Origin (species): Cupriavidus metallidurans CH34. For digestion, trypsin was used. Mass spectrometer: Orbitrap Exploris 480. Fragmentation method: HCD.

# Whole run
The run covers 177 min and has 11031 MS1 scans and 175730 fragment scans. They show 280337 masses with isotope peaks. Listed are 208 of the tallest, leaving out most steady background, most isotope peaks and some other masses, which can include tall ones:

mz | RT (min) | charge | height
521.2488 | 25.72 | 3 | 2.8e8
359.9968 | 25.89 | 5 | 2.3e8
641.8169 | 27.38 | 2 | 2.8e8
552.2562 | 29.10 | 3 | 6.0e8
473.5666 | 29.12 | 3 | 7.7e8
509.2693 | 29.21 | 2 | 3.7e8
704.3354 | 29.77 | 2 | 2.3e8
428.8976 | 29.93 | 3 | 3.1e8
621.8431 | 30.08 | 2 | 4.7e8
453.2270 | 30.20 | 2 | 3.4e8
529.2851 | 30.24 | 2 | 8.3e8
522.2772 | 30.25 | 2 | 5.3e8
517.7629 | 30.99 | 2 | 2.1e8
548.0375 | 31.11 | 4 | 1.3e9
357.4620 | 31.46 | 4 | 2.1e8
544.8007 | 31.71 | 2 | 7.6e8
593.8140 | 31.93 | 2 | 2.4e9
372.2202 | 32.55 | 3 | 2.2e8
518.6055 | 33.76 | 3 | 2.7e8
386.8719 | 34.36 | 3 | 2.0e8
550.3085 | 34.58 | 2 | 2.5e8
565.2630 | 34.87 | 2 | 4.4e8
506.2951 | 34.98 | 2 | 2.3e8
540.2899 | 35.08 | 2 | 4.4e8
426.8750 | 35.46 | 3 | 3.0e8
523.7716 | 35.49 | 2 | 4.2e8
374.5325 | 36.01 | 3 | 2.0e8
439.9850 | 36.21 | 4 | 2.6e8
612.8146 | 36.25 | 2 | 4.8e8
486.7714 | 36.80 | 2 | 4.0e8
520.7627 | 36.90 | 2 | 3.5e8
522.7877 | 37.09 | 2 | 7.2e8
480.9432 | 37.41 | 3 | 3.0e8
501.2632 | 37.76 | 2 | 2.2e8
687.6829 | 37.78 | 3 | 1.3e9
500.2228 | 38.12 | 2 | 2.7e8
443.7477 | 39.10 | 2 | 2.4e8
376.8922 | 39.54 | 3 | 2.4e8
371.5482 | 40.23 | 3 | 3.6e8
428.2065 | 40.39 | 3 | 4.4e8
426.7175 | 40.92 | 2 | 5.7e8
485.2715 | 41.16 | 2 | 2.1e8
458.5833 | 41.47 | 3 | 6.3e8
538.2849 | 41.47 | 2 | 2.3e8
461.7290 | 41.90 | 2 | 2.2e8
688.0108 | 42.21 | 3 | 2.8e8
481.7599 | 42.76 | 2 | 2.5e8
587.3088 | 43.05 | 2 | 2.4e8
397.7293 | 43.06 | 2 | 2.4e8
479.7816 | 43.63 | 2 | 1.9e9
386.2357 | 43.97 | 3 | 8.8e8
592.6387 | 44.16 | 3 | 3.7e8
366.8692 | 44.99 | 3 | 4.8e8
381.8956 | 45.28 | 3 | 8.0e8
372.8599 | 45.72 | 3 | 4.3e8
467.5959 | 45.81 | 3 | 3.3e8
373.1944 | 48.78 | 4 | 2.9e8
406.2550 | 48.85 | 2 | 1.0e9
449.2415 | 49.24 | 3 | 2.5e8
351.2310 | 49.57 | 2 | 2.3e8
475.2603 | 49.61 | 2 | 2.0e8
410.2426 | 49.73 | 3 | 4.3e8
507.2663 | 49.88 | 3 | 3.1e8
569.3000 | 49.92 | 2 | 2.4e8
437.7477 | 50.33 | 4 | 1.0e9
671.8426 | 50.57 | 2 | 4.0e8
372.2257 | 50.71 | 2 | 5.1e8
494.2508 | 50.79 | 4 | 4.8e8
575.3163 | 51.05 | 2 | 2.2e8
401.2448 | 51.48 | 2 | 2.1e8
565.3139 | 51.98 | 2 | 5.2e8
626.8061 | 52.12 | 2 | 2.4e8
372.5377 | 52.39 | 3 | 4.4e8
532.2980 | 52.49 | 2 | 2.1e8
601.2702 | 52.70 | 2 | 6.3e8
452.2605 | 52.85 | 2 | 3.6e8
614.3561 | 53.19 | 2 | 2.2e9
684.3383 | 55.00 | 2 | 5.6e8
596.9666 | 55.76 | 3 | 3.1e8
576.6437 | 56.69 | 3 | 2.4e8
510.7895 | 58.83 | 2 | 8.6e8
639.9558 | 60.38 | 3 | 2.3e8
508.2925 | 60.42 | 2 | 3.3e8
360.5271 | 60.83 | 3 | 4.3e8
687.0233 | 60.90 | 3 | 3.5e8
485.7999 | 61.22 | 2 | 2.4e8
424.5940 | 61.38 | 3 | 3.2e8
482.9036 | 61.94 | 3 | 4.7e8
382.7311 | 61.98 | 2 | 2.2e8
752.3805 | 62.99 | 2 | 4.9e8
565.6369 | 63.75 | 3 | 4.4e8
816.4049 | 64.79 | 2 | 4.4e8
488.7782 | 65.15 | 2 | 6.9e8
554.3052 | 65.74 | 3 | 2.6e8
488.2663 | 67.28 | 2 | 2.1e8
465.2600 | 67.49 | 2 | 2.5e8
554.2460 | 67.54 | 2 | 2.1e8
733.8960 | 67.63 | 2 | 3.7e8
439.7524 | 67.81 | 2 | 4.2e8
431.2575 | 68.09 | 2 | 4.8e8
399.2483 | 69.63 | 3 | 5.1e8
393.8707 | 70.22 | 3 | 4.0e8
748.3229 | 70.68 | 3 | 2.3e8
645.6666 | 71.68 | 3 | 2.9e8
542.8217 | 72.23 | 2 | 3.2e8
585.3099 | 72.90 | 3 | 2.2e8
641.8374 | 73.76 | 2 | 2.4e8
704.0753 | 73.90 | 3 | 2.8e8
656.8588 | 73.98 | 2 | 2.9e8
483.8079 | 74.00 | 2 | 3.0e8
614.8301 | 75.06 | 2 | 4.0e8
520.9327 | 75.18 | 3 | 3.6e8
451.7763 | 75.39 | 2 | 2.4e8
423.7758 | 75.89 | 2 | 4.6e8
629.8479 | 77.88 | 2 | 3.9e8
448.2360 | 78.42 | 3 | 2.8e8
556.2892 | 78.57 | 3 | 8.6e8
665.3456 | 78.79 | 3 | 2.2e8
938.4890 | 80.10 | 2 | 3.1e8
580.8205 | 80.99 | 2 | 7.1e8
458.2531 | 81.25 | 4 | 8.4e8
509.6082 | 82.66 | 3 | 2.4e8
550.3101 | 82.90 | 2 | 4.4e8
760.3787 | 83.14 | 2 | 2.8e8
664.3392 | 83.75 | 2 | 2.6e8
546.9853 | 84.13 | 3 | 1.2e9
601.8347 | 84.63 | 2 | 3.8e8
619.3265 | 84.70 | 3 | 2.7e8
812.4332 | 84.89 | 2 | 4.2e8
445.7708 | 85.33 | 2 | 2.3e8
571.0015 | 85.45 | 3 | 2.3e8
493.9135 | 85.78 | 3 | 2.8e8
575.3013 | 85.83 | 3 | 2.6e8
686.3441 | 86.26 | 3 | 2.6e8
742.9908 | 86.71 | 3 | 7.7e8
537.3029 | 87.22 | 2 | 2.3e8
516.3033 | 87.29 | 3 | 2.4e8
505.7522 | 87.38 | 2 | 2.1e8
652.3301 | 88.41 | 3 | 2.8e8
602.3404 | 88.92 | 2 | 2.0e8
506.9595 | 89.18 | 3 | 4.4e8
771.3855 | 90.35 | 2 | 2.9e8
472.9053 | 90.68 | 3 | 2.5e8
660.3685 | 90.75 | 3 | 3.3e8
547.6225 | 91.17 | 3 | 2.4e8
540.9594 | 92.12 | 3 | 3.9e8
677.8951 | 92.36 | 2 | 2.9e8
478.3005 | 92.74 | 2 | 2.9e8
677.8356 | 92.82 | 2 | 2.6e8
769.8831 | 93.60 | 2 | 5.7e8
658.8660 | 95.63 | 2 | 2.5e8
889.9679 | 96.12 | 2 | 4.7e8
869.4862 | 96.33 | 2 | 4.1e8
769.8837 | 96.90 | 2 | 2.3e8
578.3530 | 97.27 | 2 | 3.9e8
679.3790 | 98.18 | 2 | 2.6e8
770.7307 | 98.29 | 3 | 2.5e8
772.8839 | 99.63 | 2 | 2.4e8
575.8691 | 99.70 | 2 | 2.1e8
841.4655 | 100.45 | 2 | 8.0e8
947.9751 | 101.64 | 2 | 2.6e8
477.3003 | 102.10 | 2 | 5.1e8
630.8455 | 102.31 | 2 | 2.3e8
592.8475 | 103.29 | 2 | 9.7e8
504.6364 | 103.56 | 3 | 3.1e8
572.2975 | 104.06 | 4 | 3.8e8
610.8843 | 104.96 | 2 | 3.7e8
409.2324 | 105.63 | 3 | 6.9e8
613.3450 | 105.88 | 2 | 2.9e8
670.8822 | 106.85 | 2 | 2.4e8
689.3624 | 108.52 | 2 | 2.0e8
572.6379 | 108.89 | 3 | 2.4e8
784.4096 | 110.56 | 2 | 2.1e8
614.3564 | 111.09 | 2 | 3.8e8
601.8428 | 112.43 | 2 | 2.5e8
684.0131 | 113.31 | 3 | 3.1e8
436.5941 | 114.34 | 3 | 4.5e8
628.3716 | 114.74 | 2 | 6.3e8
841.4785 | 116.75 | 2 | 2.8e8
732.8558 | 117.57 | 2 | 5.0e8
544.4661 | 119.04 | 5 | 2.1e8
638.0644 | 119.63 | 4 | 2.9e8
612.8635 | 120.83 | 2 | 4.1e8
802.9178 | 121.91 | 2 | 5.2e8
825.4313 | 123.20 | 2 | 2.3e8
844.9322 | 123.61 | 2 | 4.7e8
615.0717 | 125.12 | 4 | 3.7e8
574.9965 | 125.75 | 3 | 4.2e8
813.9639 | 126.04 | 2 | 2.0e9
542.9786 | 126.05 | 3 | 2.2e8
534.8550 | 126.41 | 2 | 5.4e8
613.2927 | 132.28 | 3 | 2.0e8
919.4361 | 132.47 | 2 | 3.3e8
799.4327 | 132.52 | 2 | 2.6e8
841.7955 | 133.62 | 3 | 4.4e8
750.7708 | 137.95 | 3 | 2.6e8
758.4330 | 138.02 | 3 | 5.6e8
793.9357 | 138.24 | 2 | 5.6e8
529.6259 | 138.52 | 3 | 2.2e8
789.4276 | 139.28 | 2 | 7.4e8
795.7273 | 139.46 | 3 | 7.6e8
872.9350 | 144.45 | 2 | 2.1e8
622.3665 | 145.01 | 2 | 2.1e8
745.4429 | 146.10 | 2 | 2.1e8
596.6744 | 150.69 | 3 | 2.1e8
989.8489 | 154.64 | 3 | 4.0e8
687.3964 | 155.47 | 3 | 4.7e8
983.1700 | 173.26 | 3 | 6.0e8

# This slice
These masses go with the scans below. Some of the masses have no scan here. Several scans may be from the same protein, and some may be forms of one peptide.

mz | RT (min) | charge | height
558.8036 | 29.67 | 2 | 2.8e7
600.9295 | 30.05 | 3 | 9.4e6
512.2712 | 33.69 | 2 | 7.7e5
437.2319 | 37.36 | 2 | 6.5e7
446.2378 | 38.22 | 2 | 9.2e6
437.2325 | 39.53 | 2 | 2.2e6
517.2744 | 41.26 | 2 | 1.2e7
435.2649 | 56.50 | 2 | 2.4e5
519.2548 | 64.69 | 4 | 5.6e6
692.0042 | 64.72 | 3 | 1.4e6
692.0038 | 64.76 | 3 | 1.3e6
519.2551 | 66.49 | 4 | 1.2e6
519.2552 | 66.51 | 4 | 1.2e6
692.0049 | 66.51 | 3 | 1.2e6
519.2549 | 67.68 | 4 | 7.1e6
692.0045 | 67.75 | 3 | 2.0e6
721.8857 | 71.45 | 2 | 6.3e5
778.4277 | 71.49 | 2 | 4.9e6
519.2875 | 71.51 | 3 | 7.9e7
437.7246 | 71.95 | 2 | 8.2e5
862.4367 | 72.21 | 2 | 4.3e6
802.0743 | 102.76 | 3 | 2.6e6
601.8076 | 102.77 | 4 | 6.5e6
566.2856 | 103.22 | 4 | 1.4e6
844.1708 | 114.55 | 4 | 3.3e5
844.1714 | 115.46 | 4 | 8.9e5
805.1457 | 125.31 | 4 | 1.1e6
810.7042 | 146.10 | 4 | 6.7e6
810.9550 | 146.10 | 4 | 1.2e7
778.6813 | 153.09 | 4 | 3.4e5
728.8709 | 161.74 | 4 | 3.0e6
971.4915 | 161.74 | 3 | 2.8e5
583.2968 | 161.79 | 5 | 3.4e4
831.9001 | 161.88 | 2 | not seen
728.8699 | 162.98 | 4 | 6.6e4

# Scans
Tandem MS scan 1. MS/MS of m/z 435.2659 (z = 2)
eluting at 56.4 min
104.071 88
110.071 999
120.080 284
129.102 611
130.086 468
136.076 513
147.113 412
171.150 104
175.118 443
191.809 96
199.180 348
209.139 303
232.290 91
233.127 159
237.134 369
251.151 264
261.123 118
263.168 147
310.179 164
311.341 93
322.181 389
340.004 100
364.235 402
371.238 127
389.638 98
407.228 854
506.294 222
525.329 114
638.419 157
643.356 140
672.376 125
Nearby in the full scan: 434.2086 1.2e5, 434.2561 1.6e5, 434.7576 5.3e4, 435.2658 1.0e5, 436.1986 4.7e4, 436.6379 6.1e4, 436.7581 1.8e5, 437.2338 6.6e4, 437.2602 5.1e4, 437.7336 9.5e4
Match: LIHVPYK [medium, 75%]; else LLHVPYK [very low, 20%]
Identified fragments, taking the likeliest candidate: 110.07 imm. H, 407.23 y3, 129.10 y1-18, 136.08 imm. Y, 130.09 y1-17, 147.11 y1, 364.24 b3, 322.18 y5^2, 237.13 int. HV, 199.18 a2, 209.14 int. HV-28, 251.15 int. IH, 506.29 y4, 310.18 y2, 233.13 int. PY-28, 643.36 y5, 261.12 int. PY

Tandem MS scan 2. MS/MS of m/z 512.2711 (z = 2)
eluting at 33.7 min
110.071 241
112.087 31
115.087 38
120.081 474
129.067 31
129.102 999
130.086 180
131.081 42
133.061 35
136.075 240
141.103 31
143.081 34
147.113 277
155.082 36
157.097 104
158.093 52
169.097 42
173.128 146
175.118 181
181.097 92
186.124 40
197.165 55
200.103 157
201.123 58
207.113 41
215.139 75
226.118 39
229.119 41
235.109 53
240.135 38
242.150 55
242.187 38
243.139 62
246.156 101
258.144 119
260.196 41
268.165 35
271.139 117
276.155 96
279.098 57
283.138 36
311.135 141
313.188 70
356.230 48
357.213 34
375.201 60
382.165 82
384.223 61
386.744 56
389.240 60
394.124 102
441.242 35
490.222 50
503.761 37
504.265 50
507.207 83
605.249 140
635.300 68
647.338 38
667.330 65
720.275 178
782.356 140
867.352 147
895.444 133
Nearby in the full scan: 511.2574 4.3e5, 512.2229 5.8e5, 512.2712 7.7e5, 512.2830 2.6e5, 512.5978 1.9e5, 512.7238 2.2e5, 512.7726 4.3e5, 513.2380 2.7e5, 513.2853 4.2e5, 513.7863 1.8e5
Match: KLDYDIEK [high, 99%]
Identified fragments: 129.10 y1-18, 147.11 y1, 136.08 imm. Y, 130.09 y1-17, 782.36 y6, 895.44 y7, 258.14 y2-18, 394.12 int. DYD, 276.16 y2, 507.21 int. LDYD, 635.30 b5, 667.33 y5, 389.24 y3, 504.27 y4, 242.19 b2, 503.76 precursor-17^2, 357.21 b3

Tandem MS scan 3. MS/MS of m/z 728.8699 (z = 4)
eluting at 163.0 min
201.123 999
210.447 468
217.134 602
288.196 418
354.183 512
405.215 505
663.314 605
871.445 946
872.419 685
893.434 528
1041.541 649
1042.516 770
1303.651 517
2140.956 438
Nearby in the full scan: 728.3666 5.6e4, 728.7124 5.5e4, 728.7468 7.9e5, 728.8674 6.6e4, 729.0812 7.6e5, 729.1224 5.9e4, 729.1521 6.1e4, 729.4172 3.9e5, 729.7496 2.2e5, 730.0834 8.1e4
Match: GAGPALSDLIAGQVDLMFDGLGSSSQHIR [low, 60%]
Identified fragments: 871.45 y8, 872.42 y16-18^2, 1041.54 y10, 1303.65 y12, 354.18 b5

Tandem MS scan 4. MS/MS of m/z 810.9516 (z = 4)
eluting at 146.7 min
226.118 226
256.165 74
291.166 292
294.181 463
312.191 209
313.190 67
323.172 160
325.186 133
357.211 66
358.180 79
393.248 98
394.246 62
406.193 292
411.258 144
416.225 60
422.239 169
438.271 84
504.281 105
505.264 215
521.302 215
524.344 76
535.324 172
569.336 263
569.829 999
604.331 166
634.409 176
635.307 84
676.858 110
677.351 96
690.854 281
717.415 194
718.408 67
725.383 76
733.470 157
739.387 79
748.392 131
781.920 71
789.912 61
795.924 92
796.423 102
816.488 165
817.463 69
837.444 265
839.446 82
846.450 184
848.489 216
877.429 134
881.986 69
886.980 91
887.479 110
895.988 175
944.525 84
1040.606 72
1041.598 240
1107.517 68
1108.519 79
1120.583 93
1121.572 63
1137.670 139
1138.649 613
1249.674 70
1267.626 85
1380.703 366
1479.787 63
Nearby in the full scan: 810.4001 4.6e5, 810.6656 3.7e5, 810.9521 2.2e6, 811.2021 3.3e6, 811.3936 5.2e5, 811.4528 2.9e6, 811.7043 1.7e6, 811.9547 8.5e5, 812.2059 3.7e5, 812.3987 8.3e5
Match: KLDYDIEKDFIPITVIAQPPQVIVVN(+0.98)SGK [high, 99%]
Identified fragments: 569.83 y11^2, 1138.65 y11, 294.18 int. PIT-18, 1380.70 b11, 291.17 y3, 406.19 y4, 690.85 b11^2, 837.44 b14-18^2, 1041.60 y10, 226.12 int. QP, 521.30 y10^2, 505.26 y5, 312.19 int. PIT, 717.42 y7, 846.45 b14^2, 895.99 b15^2, 535.32 int. PPQVI, 422.24 int. PPQV, 604.33 y6, 816.49 y8, 323.17 int. QPP, 877.43 b7, 325.19 int. PQV, 748.39 b6, 887.48 b15-17^2, 504.28 int. KDFI, 796.42 b13^2 M+1, 795.92 b13^2, 886.98 b15-18^2, 1267.63 b10, 438.27 int. PQVI, 635.31 b5, 739.39 b12^2, 524.34 int. PITVI, 1249.67 y12-17, 817.46 y16-17^2, 313.19 int. IAQ, 357.21 b3

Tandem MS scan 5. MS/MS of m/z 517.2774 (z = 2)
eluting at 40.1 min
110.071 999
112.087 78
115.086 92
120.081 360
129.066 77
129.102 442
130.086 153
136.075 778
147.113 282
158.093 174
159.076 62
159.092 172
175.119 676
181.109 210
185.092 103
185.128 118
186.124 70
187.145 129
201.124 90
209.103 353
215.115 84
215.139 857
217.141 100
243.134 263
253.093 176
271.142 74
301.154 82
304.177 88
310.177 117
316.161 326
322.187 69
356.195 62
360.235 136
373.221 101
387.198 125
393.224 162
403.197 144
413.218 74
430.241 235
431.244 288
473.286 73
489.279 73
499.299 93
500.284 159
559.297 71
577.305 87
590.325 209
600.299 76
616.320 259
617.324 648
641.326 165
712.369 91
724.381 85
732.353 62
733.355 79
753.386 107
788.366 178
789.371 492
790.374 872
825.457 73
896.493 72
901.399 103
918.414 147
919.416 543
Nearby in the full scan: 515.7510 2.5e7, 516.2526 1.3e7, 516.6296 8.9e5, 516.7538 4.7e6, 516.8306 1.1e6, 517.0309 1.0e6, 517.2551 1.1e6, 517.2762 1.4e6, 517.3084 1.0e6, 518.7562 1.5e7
Match: HAIAPSFYK [high, 99%]
Identified fragments: 110.07 imm. H, 136.08 imm. Y, 129.10 y1-18, 120.08 imm. F, 209.10 b2, 147.11 y1, 181.11 a2, 641.33 y5, 393.22 b4, 130.09 y1-17, 403.20 int. APSF, 310.18 y2, 712.37 y6, 304.18 b3-18, 577.31 b6, 724.38 b7, 825.46 y7, 896.49 y8, 559.30 b6-18, 322.19 b3

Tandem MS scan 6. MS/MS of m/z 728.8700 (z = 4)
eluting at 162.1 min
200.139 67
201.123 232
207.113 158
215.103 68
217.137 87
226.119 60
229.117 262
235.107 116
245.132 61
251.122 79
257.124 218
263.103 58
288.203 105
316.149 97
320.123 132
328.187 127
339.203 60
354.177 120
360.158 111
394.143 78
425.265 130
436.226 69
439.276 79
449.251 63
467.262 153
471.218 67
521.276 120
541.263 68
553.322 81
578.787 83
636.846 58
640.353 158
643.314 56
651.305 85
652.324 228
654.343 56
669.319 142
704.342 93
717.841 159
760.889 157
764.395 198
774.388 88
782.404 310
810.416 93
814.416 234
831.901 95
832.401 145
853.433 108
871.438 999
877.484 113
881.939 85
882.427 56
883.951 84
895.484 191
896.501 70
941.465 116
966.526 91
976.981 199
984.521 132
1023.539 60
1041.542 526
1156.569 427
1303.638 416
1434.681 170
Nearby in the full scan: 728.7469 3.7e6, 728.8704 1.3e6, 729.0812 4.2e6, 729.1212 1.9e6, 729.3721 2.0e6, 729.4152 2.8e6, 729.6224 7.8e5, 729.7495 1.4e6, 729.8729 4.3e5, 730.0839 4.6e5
Match: GAGPALSDLIAGQVDLMFDGLGSSSQHIR [high, 99%]
Identified fragments: 871.44 y8, 1041.54 y10, 1156.57 y11, 1303.64 y12, 782.40 b9, 229.12 int. DL, 814.42 y7, 201.12 int. LS, 652.32 y12^2, 257.12 int. AGQ, 764.40 b9-18, 895.48 b10, 1434.68 y13, 717.84 y13^2, 640.35 y5, 467.26 b6, 832.40 y15^2 M+1, 669.32 b8, 984.52 y9, 320.12 int. FDG, 425.27 y3, 328.19 int. VDL, 521.28 y10^2, 354.18 b5, 235.11 int. FD-28, 877.48 b10-18, 360.16 int. DLM, 853.43 y8-18, 288.20 y2, 316.15 int. LSD, 831.90 y15^2, 966.53 b11, 774.39 y14^2, 217.14 int. LM-28, 651.31 b8-18, 578.79 y11^2, 553.32 y4, 394.14 int. MFD, 436.23 y8^2, 215.10 int. VD, 449.25 b6-18, 245.13 int. LM, 226.12 int. AGP, 339.20 int. GPAL, 1023.54 b12, 263.10 int. FD, 643.31 y12-18^2

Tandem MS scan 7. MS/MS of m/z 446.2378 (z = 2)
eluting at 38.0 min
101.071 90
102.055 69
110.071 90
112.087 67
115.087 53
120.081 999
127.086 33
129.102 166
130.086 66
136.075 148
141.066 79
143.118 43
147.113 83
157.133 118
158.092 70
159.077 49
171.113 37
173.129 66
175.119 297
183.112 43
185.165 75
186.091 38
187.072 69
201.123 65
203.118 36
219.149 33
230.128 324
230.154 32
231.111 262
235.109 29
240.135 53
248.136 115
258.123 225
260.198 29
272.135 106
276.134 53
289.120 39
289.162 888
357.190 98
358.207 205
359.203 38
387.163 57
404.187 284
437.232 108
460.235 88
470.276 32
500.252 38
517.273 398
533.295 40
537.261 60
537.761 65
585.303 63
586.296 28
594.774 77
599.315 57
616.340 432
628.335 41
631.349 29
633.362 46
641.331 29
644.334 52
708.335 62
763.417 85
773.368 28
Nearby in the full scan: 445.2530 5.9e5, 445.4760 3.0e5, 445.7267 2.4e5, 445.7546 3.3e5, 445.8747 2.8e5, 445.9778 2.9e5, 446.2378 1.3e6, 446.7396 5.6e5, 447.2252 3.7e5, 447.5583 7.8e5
Match: QFVIDNR [high, 99%]
Identified fragments: 120.08 imm. F, 289.16 y2, 616.34 y5, 517.27 y4, 175.12 y1, 404.19 y3, 258.12 b2-18, 248.14 a2, 437.23 precursor-18^2, 272.14 y2-17, 357.19 b3-18, 101.07 a1, 158.09 y1-17, 112.09 imm. R-17, 585.30 b5-18, 599.32 y5-17, 387.16 y3-17, 276.13 b2, 470.28 b4-18

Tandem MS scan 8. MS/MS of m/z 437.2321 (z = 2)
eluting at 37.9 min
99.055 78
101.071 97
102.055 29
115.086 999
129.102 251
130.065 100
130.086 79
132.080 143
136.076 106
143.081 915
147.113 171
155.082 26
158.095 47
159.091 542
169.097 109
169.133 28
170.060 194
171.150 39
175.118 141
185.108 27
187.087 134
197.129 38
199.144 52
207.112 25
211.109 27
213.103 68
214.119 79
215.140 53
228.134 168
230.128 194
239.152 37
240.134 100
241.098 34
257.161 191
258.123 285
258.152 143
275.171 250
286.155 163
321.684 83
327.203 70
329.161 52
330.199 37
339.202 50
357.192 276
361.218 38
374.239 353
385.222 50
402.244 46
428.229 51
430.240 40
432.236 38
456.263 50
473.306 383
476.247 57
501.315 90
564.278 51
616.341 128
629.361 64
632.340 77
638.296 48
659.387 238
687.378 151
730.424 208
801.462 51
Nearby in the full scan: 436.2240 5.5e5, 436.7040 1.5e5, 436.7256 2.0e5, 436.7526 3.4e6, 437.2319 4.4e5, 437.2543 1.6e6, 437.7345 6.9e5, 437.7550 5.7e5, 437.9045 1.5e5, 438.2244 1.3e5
Match: WADVVQR [fairly high, 90%]
Identified fragments: 159.09 imm. W, 258.12 b2, 230.13 a2, 687.38 y6, 175.12 y1, 616.34 y5, 101.07 imm. Q, 501.32 y4, 327.20 int. VVQ, 428.23 precursor-18^2, 385.22 y3-17, 402.24 y3

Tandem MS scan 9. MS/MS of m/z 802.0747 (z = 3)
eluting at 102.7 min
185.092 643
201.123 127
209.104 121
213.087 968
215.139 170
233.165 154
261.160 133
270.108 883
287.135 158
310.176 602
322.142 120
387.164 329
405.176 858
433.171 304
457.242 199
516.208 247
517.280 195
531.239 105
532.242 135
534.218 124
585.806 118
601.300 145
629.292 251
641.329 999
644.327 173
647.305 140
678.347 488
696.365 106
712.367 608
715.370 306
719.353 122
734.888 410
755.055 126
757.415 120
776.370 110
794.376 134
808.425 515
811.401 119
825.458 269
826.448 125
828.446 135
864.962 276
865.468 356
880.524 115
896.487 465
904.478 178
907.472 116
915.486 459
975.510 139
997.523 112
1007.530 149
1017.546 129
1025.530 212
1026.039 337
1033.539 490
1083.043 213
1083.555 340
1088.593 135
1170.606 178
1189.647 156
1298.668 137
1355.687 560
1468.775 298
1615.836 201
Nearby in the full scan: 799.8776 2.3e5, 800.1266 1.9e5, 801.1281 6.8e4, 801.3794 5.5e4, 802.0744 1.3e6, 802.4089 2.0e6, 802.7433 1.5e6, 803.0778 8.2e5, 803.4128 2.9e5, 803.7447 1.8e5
Against scan 5, this peptide measures about 1370.66 Da heavier. Recurring here: scan 5's y2, y5, y6 and y8.
Match: AAPDGYTLFIGGAHHAIAPSFYK [high, 99%]
Identified fragments: 641.33 y5, 213.09 int. PD, 270.11 int. PDG, 185.09 int. PS, 712.37 y6, 310.18 y2, 1355.69 y13, 808.43 y15^2, 1033.54 y9, 678.35 y13^2, 896.49 y8, 915.49 y17^2, 734.89 y14^2, 865.47 y16^2 M+1, 1026.04 y19^2 M+1, 433.17 int. PDGY, 1468.78 y14, 864.96 y16^2, 1083.04 y20^2, 1025.53 y19^2, 1615.84 y15, 457.24 y3, 517.28 y9^2, 1170.61 y10, 215.14 int. TL, 233.17 int. LF-28, 647.31 int. PDGYTL, 1298.67 y12, 261.16 int. LF, 534.22 int. PDGYT, 209.10 int. AH, 322.14 int. GYT, 585.81 y10^2

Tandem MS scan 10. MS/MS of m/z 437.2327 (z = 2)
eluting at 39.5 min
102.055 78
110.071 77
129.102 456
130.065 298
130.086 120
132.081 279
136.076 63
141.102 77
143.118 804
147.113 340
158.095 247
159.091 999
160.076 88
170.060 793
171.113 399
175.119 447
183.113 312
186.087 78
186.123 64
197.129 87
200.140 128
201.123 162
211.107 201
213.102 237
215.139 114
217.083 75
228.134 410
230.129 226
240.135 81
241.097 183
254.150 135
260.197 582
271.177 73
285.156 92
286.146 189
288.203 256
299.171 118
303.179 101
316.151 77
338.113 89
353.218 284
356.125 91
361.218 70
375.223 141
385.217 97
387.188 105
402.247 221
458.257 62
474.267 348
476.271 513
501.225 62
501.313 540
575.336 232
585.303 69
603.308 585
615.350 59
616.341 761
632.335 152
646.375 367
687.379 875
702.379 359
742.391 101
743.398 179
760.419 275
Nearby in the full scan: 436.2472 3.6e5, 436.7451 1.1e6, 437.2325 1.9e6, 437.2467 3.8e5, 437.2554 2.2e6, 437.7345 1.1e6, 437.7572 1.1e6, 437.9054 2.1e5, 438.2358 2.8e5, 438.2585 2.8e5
Same precursor as scan 8, but 2 min later. Shared peaks include scan 8's y1, y3, y4, y5 and y6.
Match: WADVVQR [high, 99%]
Identified fragments: 159.09 imm. W, 687.38 y6, 616.34 y5, 501.31 y4, 175.12 y1, 158.10 y1-17, 230.13 a2, 402.25 y3, 303.18 y2, 385.22 y3-17

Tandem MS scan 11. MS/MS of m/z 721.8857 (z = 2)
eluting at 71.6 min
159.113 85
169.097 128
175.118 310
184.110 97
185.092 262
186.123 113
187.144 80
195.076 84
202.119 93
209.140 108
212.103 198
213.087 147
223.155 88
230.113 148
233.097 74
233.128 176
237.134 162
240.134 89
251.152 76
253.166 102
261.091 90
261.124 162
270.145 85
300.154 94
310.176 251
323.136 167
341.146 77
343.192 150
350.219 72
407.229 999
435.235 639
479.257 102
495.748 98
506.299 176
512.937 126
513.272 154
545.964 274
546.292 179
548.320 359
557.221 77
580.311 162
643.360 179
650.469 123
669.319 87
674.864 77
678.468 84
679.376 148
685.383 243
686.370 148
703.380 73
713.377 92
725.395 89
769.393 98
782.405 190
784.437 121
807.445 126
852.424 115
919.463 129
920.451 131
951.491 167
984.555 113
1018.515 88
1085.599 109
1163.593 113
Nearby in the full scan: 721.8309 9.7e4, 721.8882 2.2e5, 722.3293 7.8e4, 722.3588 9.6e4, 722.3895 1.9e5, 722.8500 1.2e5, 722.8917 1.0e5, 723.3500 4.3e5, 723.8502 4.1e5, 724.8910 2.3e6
Match: QTQTDLIHVPYK [high, 99%]
Identified fragments: 407.23 y3, 310.18 y2, 212.10 b2-18, 782.41 b7-18, 643.36 y5, 506.30 y4, 230.11 b2, 213.09 b2-17, 920.45 b8-17, 919.46 b8-18, 984.56 y8, 1085.60 y9, 202.12 a2, 713.38 precursor-17^2, 669.32 b6-18, 341.15 b3-17, 557.22 b5-17, 350.22 int. IHV

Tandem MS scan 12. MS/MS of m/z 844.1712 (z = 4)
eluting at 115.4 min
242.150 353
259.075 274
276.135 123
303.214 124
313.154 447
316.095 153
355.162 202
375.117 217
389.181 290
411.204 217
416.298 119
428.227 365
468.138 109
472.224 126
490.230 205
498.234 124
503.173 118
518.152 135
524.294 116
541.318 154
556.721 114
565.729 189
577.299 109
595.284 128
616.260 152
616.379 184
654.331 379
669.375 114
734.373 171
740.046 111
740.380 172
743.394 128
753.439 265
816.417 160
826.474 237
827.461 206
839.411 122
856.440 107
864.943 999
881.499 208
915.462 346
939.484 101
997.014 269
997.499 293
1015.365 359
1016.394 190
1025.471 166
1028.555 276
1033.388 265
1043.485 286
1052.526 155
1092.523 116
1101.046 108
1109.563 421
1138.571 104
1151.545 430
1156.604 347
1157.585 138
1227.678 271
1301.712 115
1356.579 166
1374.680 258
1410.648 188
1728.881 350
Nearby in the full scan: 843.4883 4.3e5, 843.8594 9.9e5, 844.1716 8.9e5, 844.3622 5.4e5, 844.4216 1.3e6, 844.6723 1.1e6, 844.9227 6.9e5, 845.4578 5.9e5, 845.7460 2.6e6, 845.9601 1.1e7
Match: QIWLQN(+0.98)GSDIPQYTPEQFAQFQHAEIKR [fairly high, 90%]
Identified fragments: 864.94 y14^2, 1109.56 y18^2, 428.23 b3, 242.15 b2, 1728.88 y14, 1156.60 y9, 915.46 y15^2, 389.18 int. PQY, 1043.49 b9, 1028.56 y8, 1227.68 y10, 997.01 y16^2, 753.44 y6, 375.12 int. N(+0.98)GSD, 411.20 b3-17, 881.50 y7, 490.23 int. PQYT, 355.16 int. PEQ, 616.38 y5, 740.38 y18^3 M+1, 1025.47 b9-18, 816.42 y13^2, 1052.53 y17-17^2, 541.32 b4, 1157.59 y19-17^2, 743.39 y12-17^2, 303.21 y2, 276.14 int. QF, 416.30 y3, 524.29 b4-17, 669.38 b5, 740.05 y18^3, 1101.05 y18-17^2, 856.44 y14-17^2, 1138.57 b10-18

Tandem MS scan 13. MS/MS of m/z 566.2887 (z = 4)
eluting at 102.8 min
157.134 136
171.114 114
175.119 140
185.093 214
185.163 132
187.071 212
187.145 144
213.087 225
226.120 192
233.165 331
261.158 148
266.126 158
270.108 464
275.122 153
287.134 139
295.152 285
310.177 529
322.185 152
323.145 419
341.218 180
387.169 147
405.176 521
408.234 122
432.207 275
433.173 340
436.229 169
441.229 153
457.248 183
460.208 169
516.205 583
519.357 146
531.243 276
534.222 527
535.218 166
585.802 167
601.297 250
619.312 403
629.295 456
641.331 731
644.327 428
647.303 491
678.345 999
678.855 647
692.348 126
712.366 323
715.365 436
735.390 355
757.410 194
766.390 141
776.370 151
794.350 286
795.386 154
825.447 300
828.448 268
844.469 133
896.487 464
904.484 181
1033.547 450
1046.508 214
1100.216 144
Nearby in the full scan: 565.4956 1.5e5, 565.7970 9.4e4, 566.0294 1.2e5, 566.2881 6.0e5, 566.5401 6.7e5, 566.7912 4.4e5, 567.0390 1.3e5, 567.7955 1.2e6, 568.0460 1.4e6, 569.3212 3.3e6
Relative to scan 9, the neutral mass is about 142.08 Da lighter. The peaks in common include scan 9's y2, y3, y5, y6, y8, y9, y10^2 and y13^2.
Match: PDGYTLFIGGAHHAIAPSFYK [high, 99%]
Identified fragments: 678.35 y13^2, 641.33 y5, 516.21 b5-18, 310.18 y2, 534.22 b5, 405.18 a4, 647.30 b6, 270.11 b3, 896.49 y8, 629.30 b6-18, 1033.55 y9, 323.15 int. GGAH, 619.31 a6, 433.17 b4, 233.17 int. LF-28, 712.37 y6, 825.45 y7, 213.09 b2, 185.09 a2, 457.25 y3, 585.80 y10^2, 266.13 int. GAH, 322.19 int. HAI, 776.37 b7-18, 261.16 int. LF, 171.11 int. IG

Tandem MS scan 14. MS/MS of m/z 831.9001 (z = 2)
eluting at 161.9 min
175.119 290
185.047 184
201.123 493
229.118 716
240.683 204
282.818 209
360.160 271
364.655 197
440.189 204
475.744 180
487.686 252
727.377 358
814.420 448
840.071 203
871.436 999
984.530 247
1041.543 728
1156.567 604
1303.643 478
Relative to scan 6, this peptide measures about 1249.67 Da lighter. The peaks in common include that scan's y7, y8, y9, y10, y11 and y12.
Match: DLMFDGLGSSSQHIR [high, 99%]
Identified fragments: 871.44 y8, 1041.54 y10, 229.12 b2, 1156.57 y11, 201.12 a2, 1303.64 y12, 814.42 y7, 727.38 y6, 175.12 y1, 360.16 b3, 984.53 y9, 440.19 int. SSQH

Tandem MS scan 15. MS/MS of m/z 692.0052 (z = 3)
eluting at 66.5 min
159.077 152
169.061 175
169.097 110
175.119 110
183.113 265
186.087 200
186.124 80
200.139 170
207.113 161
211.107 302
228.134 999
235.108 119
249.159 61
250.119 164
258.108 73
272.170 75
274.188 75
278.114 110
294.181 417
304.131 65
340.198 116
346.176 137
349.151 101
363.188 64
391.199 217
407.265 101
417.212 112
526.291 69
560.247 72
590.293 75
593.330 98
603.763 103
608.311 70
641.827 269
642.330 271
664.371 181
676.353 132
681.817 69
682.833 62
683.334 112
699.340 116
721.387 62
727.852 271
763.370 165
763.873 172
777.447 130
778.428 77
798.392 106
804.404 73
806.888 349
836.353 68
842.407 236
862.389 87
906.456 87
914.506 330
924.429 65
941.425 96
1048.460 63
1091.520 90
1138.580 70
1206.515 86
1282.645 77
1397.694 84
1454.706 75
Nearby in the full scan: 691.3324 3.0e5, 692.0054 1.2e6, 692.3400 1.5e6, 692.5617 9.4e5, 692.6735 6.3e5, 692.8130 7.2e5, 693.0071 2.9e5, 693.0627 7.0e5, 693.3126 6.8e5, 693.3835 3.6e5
Match: LNYASAGN(+0.98)GSSHHLAGELFK [high, 99%]
Identified fragments: 228.13 b2, 294.18 y2, 806.89 y16^2, 914.51 y8, 211.11 b2-17, 727.85 y14^2, 642.33 y12^2 M+1, 641.83 y12^2, 842.41 y17^2, 391.20 b3, 664.37 y6, 763.87 y15^2 M+1, 200.14 a2, 763.37 y15^2, 250.12 int. NY-28, 207.11 int. YA-28, 159.08 int. AS, 777.45 y7, 235.11 int. YA, 699.34 y13^2, 278.11 int. NY, 349.15 int. NYA, 407.27 y3, 593.33 y5, 1397.69 y13, 1282.65 y12, 1454.71 y14, 258.11 int. AGE, 1138.58 y10, 526.29 y9^2

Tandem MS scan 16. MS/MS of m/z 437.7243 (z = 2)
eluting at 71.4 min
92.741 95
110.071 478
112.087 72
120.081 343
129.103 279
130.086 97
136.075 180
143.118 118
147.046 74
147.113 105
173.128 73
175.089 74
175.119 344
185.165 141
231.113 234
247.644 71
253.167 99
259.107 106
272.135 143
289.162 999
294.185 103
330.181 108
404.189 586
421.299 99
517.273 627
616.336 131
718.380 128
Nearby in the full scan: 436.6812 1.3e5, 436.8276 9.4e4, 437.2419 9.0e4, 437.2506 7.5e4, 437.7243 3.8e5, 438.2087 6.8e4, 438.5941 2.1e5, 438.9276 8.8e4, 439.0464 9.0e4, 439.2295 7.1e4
Relative to scan 7, the neutral mass is about 17.03 Da lighter. The peaks in common include scan 7's y1, y2, y3, y4 and y5. Shifted by that mass: scan 7's b2 to 259.11.
Match: (-17.03)-QFVIDNR [high, 99%]
Identified fragments: 289.16 y2, 517.27 y4, 404.19 y3, 175.12 y1, 120.08 imm. F, 231.11 a2, 272.14 y2-17, 616.34 y5, 330.18 a3, 259.11 b2, 112.09 imm. R-17

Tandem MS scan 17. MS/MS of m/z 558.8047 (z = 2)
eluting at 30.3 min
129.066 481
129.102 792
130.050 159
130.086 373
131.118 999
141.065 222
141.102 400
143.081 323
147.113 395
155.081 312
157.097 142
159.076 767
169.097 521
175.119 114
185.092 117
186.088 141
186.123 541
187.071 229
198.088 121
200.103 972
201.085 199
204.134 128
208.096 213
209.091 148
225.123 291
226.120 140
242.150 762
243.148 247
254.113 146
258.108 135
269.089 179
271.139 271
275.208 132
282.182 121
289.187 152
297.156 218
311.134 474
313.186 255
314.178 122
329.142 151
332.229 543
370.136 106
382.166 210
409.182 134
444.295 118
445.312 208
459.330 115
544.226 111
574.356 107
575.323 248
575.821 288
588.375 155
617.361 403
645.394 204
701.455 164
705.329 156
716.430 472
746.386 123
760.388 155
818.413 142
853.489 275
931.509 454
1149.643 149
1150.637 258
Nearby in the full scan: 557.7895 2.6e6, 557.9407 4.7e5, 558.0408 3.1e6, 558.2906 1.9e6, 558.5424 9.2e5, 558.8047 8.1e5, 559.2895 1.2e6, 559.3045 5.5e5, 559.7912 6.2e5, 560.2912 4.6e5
Match: GGAGGTVGASIAAK [fairly high, 90%]
Identified fragments: 129.10 y1-18, 716.43 y8, 617.36 y7, 147.11 y1, 130.09 y1-17, 289.19 y3, 186.09 b3

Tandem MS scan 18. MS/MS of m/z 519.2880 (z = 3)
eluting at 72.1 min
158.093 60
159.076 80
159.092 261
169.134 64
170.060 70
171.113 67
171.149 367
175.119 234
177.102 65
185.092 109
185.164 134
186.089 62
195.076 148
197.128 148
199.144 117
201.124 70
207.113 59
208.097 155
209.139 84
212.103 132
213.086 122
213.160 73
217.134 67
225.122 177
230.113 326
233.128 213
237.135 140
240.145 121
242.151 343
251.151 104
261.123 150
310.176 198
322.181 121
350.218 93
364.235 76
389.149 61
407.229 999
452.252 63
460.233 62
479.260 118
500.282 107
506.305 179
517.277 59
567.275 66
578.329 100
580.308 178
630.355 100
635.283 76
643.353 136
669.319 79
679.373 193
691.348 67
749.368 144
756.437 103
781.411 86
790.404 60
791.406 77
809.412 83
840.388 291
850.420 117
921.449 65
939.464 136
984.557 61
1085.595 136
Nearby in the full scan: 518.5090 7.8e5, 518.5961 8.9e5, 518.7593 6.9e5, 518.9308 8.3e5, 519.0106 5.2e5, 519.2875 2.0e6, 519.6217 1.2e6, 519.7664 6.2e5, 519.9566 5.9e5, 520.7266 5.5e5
Relative to scan 11, the neutral mass is about 113.09 Da heavier. Recurring here: scan 11's y2, y3, y4, y5, y8 and y9.
Match: LQTQTDLIHVPYK [high, 99%]
Identified fragments: 407.23 y3, 242.15 b2, 310.18 y2, 506.31 y4, 225.12 b2-17, 1085.60 y9, 643.35 y5, 322.18 y5^2, 479.26 int. DLIH, 756.44 y6, 350.22 int. IHV, 669.32 b6-18, 364.24 int. LIH, 984.56 y8, 517.28 b9-17^2

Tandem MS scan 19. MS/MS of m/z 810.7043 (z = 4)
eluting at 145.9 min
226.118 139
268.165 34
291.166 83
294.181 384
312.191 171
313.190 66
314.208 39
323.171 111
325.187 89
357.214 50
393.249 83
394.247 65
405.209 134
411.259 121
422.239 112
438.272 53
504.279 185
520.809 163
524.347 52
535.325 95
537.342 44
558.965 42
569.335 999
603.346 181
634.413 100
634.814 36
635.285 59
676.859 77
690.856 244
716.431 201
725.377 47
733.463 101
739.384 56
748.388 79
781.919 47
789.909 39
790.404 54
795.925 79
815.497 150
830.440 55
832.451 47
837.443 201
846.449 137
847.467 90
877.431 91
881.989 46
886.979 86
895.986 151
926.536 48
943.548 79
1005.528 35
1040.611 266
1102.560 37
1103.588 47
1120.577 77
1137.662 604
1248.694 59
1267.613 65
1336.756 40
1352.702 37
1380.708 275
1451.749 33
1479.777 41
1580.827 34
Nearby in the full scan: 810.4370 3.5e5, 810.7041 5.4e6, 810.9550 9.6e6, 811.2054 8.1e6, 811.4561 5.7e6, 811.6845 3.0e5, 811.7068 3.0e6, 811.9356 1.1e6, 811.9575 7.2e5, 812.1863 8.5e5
Compared with scan 4, this peptide measures about 0.99 Da lighter. Recurring here: that scan's b10, b11, b11^2, b12^2, b13^2, b14^2, b15^2 and y3. Shifted by that mass: that scan's y4 to 405.21, y5 to 504.28, y6 to 603.35, y7 to 716.43, y8 to 815.50.
Match: KLDYDIEKDFIPITVIAQPPQVIVVNSGK [high, 99%]
Identified fragments: 569.34 y11^2, 1137.66 y11, 294.18 int. PIT-18, 1380.71 b11, 1040.61 y10, 690.86 b11^2, 837.44 b14-18^2, 716.43 y7, 504.28 y5, 603.35 y6, 312.19 int. PIT, 520.81 y10^2, 895.99 b15^2, 815.50 y8, 226.12 int. QP, 846.45 b14^2, 405.21 y4, 411.26 int. PITV, 422.24 int. PPQV, 323.17 int. QPP, 535.33 int. PPQVI, 877.43 b7, 325.19 int. PQV, 886.98 b15-18^2, 291.17 y3, 795.93 b13^2, 748.39 b6, 313.19 int. IAQ, 1267.61 b10, 1248.69 y12-17, 739.38 b12^2, 438.27 int. PQVI, 524.35 int. PITVI, 357.21 b3, 926.54 y9-17, 537.34 int. PQVIV, 1336.76 y13, 314.21 int. ITV, 1352.70 a11, 1005.53 b8

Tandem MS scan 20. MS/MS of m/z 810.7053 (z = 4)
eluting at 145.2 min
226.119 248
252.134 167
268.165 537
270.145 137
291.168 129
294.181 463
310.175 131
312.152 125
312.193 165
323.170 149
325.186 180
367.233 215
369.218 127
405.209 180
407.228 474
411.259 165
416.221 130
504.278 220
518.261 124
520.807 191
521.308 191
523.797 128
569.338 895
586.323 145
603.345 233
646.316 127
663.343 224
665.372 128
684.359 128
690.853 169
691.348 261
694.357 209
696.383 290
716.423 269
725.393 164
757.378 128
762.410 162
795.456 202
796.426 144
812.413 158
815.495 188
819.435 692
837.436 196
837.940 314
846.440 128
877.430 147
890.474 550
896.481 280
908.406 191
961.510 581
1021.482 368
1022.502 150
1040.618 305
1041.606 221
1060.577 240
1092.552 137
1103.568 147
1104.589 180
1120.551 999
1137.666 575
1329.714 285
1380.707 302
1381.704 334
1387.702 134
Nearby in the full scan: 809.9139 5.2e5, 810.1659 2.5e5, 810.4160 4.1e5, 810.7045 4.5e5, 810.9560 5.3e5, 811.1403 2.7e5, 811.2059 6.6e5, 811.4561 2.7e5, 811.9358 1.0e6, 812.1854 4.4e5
Same precursor as scan 19. Shared peaks include scan 19's y5, y6, y7, y8, y10, y10^2, y11 and y11^2.
Match: KLDYDIEKDFIPITVIAQPPQVIVVNSGK [fairly high, 90%]
Identified fragments: 1120.55 b9, 569.34 y11^2, 1137.67 y11, 294.18 int. PIT-18, 1381.70 b11 M+1, 837.94 b14-17^2, 1040.62 y10, 1380.71 b11, 716.42 y7, 691.35 b11^2 M+1, 603.35 y6, 504.28 y5, 837.44 b14-18^2, 521.31 y10^2 M+1, 520.81 y10^2, 815.50 y8, 325.19 int. PQV, 405.21 y4, 690.85 b11^2, 312.19 int. PIT, 411.26 int. PITV, 323.17 int. QPP, 877.43 b7, 586.32 y6-17, 1092.55 a9, 291.17 y3, 846.44 b14^2
Likely co-fragmented peptide: LSYDADKDLVPVAVLTDVPTAVAAGVQQPYK (4+), giving 310.18 y2, 407.23 y3, 663.34 y5, 762.41 y6, 819.44 y7, 890.47 y8, 908.41 b8, 961.51 y9, 1021.48 b9, 1060.58 y10, 1329.71 y13, 1387.70 b13

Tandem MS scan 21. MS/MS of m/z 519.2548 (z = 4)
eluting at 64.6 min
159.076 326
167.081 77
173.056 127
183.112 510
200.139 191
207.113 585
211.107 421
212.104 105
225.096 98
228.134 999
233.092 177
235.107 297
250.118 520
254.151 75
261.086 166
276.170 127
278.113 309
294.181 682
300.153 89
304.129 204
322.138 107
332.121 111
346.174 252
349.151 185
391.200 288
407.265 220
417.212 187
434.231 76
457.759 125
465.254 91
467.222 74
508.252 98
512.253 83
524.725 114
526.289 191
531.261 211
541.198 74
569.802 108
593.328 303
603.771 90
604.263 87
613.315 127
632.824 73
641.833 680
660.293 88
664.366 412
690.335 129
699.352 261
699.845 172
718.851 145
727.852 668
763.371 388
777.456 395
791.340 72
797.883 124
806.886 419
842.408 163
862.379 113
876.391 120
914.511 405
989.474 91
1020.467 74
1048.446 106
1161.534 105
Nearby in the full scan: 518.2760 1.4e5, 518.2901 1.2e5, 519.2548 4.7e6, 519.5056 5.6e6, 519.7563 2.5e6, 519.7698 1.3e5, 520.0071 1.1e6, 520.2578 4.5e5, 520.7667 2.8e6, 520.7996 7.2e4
The same neutral mass as scan 15, at another charge, but 2 min earlier. Shared peaks include that scan's y8, y9^2, y12^2, y13^2, y14^2, y15^2, y16^2 and y17^2.
Match: LNYASAGN(+0.98)GSSHHLAGELFK [high, 98%]
Identified fragments: 228.13 b2, 294.18 y2, 641.83 y12^2, 727.85 y14^2, 207.11 int. YA-28, 250.12 int. NY-28, 211.11 b2-17, 806.89 y16^2, 664.37 y6, 914.51 y8, 777.46 y7, 763.37 y15^2, 159.08 int. AS, 278.11 int. NY, 593.33 y5, 235.11 int. YA, 391.20 b3, 699.35 y13^2, 407.27 y3, 531.26 b5-18, 304.13 int. YAS-18, 526.29 y9^2, 200.14 a2, 349.15 int. NYA, 842.41 y17^2, 718.85 y14-18^2, 690.34 y13-18^2, 173.06 int. GN(+0.98), 276.17 y2-18, 613.32 y11^2, 457.76 y8^2, 797.88 y16-18^2, 569.80 y10^2, 322.14 int. YAS, 225.10 int. SH, 300.15 int. GEL, 660.29 b7-17, 632.82 y12-18^2

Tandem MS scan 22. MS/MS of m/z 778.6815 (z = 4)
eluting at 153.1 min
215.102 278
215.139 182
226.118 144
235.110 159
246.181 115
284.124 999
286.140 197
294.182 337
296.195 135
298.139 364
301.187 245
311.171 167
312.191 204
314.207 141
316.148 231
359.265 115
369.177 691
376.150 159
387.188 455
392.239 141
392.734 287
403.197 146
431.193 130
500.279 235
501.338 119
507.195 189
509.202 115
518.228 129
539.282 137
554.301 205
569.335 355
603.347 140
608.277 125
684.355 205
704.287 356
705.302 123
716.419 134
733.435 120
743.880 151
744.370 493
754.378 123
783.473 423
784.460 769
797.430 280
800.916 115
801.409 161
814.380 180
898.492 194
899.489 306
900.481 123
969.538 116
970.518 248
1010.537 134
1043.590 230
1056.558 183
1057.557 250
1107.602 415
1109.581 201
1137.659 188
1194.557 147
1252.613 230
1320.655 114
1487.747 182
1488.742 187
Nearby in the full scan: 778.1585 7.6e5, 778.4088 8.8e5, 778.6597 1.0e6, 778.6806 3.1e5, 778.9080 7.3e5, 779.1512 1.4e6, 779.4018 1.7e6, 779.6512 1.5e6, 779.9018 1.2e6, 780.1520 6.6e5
Against scan 19, this peptide measures about 128.09 Da lighter. Shared peaks include scan 19's y6, y7, y11 and y11^2. Shifted by that mass: scan 19's b11 to 1252.61 (b10 here).
Match: LDYDIEKDFIPITVIAQPPQVIVVNSGK [low, 60%]
Identified fragments: 569.34 y11^2, 1252.61 b10, 1137.66 y11, 603.35 y6, 716.42 y7
Likely co-fragmented peptide: DVTAIAGPASEGMLVTLPADFSADPANAALVK (4+), giving 215.10 b2, 246.18 y2, 316.15 b3, 359.27 y3, 387.19 b4, 501.34 y5, 783.47 y8, 969.54 y10

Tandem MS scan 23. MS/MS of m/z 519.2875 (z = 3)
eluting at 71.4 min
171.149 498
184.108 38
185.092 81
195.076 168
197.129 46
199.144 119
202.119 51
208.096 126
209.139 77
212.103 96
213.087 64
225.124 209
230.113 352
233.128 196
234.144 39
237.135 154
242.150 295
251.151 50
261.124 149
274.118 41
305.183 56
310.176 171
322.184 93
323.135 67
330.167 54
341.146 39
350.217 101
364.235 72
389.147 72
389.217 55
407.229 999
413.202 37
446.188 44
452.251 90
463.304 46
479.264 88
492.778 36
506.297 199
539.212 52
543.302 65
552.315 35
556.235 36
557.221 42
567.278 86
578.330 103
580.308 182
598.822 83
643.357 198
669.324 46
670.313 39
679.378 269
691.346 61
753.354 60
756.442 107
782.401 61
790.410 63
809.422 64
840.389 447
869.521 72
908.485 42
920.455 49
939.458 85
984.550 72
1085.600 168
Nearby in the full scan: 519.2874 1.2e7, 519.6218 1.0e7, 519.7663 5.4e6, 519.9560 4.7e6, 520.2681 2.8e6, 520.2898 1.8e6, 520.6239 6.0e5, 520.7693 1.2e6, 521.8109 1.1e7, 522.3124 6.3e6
The same precursor as scan 18. Shared peaks include that scan's y2, y3, y4, y5, y5^2, y6, y8 and y9.
Match: LQTQTDLIHVPYK [high, 99%]
Identified fragments: 407.23 y3, 242.15 b2, 225.12 b2-17, 506.30 y4, 643.36 y5, 310.18 y2, 1085.60 y9, 756.44 y6, 350.22 int. IHV, 322.18 y5^2, 479.26 int. DLIH, 598.82 y10-17^2, 869.52 y7, 984.55 y8, 364.24 int. LIH, 543.30 y9^2, 782.40 b7-18, 389.22 y3-18, 330.17 int. TDL, 463.30 int. LIHV, 669.32 b6-18, 446.19 int. TQTD, 492.78 y8^2

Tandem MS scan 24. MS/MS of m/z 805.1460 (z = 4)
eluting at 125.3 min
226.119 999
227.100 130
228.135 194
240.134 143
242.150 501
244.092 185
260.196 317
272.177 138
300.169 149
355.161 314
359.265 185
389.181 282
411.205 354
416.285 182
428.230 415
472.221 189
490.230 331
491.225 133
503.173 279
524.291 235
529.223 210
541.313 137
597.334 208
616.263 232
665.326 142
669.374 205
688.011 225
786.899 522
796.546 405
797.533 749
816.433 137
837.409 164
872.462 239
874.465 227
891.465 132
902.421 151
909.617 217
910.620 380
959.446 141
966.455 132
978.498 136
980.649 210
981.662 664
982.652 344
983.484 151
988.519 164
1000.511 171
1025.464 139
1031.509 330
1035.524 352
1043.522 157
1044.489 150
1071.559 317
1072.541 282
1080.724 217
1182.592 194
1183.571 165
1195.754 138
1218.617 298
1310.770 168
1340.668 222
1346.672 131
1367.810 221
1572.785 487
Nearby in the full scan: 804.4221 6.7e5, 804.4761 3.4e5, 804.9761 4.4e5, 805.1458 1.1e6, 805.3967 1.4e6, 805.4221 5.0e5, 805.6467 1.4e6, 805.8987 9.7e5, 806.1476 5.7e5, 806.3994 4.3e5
Against scan 12, this peptide measures about 156.10 Da lighter. Shared peaks include that scan's b2, b3, b4 and b5. Moved by the same mass: that scan's y3 to 260.20 (y2 here), y6 to 597.33 (y5 here), y8 to 872.46 (y7 here), y9 to 1000.51 (y8 here), y10 to 1071.56 (y9 here).
Match: QIWLQN(+0.98)GSDIPQYTPEQFAQFQHAEIK [fairly high, 85%]
Identified fragments: 786.90 y13^2, 242.15 b2, 1572.79 y13, 428.23 b3, 411.21 b3-17, 490.23 int. PQYT, 1031.51 y17^2, 260.20 y2, 1071.56 y9, 355.16 int. PEQ, 1218.62 y10, 389.18 int. PQY, 872.46 y7, 524.29 b4-17, 688.01 y17^3, 597.33 y5, 669.37 b5, 1000.51 y8, 837.41 y14^2, 983.48 y8-17, 665.33 y11-17^2, 1025.46 b9-18, 541.31 b4, 1346.67 y11

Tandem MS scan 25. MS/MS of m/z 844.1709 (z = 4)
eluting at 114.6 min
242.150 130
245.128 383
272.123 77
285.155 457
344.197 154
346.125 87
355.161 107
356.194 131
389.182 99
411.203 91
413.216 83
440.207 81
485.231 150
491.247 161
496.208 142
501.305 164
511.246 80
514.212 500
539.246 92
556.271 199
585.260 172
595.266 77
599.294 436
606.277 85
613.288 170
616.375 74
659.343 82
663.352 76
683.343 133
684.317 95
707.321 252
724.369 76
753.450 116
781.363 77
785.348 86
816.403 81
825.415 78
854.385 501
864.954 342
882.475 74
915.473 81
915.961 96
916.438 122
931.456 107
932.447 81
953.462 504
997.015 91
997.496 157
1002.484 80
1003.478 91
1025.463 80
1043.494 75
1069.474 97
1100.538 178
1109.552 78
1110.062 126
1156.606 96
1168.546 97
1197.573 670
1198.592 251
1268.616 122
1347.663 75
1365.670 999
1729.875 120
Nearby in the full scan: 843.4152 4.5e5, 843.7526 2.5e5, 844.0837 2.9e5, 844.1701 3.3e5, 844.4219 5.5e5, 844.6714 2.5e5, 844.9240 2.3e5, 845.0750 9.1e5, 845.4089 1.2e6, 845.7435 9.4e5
The same precursor as scan 12. Shared peaks include scan 12's y5, y6, y9, y13^2, y14^2, y15^2, y16^2 and y18^2.
Match: QIWLQN(+0.98)GSDIPQYTPEQFAQFQHAEIKR [medium, 80%]
Identified fragments: 864.95 y14^2, 1100.54 y18-18^2, 242.15 b2, 1110.06 y18^2 M+1, 753.45 y6, 1156.61 y9, 411.20 b3-17, 997.02 y16^2, 915.47 y15^2, 816.40 y13^2, 1025.46 b9-18, 1109.55 y18^2, 1043.49 b9, 616.38 y5

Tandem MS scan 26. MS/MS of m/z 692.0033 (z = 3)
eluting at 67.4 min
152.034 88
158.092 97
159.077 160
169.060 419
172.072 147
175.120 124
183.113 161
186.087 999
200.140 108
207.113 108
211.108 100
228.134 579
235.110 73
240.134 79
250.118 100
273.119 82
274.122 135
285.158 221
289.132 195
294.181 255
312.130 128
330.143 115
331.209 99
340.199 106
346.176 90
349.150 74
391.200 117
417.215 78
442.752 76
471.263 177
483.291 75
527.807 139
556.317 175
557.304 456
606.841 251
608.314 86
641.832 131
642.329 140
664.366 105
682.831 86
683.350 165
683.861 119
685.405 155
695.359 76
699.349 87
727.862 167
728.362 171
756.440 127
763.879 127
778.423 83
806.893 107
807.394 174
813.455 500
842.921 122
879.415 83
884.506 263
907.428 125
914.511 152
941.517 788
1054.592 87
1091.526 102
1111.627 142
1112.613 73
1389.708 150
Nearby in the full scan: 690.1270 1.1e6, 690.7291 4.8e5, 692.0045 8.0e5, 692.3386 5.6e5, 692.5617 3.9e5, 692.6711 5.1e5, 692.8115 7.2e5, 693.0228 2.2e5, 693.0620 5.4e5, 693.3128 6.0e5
Same neutral mass as scan 21, at another charge, but 3 min later. Shared peaks include scan 21's b3, y2, y6, y8, y12^2, y13^2, y14^2 and y16^2.
Match: LNYASAGN(+0.98)GSSHHLAGELFK [fairly high, 85%]
Identified fragments: 228.13 b2, 294.18 y2, 807.39 y16^2 M+1, 728.36 y14^2 M+1, 727.86 y14^2, 914.51 y8, 642.33 y12^2 M+1, 641.83 y12^2, 391.20 b3, 200.14 a2, 806.89 y16^2, 664.37 y6, 211.11 b2-17, 699.35 y13^2

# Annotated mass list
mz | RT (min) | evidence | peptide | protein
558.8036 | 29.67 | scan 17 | GGAGGTVGASIAAK | bug
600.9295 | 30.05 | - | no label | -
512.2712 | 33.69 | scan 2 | KLDYDIEK | bug
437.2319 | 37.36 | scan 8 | WADVVQR | bug
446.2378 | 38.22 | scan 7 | QFVIDNR | bug
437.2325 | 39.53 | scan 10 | WADVVQR | bug
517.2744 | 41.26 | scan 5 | HAIAPSFYK | bug
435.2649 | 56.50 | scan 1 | LIHVPYK (I or L uncertain) | bug
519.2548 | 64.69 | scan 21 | LNYASAGN(+0.98)GSSHHLAGELFK | bug
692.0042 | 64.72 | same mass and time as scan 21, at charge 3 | LNYASAGN(+0.98)GSSHHLAGELFK | bug
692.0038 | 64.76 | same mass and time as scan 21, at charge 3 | LNYASAGN(+0.98)GSSHHLAGELFK | bug
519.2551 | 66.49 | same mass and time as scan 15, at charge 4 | LNYASAGN(+0.98)GSSHHLAGELFK | bug
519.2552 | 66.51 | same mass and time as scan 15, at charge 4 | LNYASAGN(+0.98)GSSHHLAGELFK | bug
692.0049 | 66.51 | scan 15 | LNYASAGN(+0.98)GSSHHLAGELFK | bug
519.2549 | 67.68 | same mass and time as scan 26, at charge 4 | LNYASAGN(+0.98)GSSHHLAGELFK | bug
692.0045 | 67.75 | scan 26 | LNYASAGN(+0.98)GSSHHLAGELFK | bug
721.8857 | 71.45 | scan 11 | QTQTDLIHVPYK | bug
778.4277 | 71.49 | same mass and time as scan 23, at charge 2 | LQTQTDLIHVPYK | bug
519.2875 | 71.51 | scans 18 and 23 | LQTQTDLIHVPYK | bug
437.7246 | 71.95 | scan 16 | (-17.03)-QFVIDNR | bug
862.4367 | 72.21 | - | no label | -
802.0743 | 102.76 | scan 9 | AAPDGYTLFIGGAHHAIAPSFYK | bug
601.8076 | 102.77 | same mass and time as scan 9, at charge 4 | AAPDGYTLFIGGAHHAIAPSFYK | bug
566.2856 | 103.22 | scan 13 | PDGYTLFIGGAHHAIAPSFYK | bug
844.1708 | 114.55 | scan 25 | QIWLQN(+0.98)GSDIPQYTPEQFAQFQHAEIKR (uncertain) | bug, if the peptide is right
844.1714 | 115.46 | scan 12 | QIWLQN(+0.98)GSDIPQYTPEQFAQFQHAEIKR | bug
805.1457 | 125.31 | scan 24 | QIWLQN(+0.98)GSDIPQYTPEQFAQFQHAEIK | bug
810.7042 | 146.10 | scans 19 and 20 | KLDYDIEKDFIPITVIAQPPQVIVVNSGK | bug
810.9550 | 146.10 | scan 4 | KLDYDIEKDFIPITVIAQPPQVIVVN(+0.98)SGK | bug
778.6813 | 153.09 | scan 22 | LDYDIEKDFIPITVIAQPPQVIVVNSGK (uncertain) | bug, if the peptide is right
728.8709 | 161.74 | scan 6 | GAGPALSDLIAGQVDLMFDGLGSSSQHIR | bug
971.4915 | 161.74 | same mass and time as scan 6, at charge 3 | GAGPALSDLIAGQVDLMFDGLGSSSQHIR | bug
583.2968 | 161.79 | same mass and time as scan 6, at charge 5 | GAGPALSDLIAGQVDLMFDGLGSSSQHIR | bug
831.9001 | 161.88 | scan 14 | DLMFDGLGSSSQHIR | bug
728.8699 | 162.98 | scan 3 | GAGPALSDLIAGQVDLMFDGLGSSSQHIR (uncertain) | bug, if the peptide is right

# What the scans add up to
- Scans 1, 2, 4, 5, 6, 7, 8, 9, 10, 11, 12, 13, 14, 15, 16, 17, 18, 19, 20, 21, 23, 24 and 26: 16 peptides of Extra-cytoplasmic Solute Receptor (bug, Q1LJK7). These scans cover residues 74-146, 166-227 and 296-330 of its 336 residues. Scans 3, 22 and 25 may belong here too.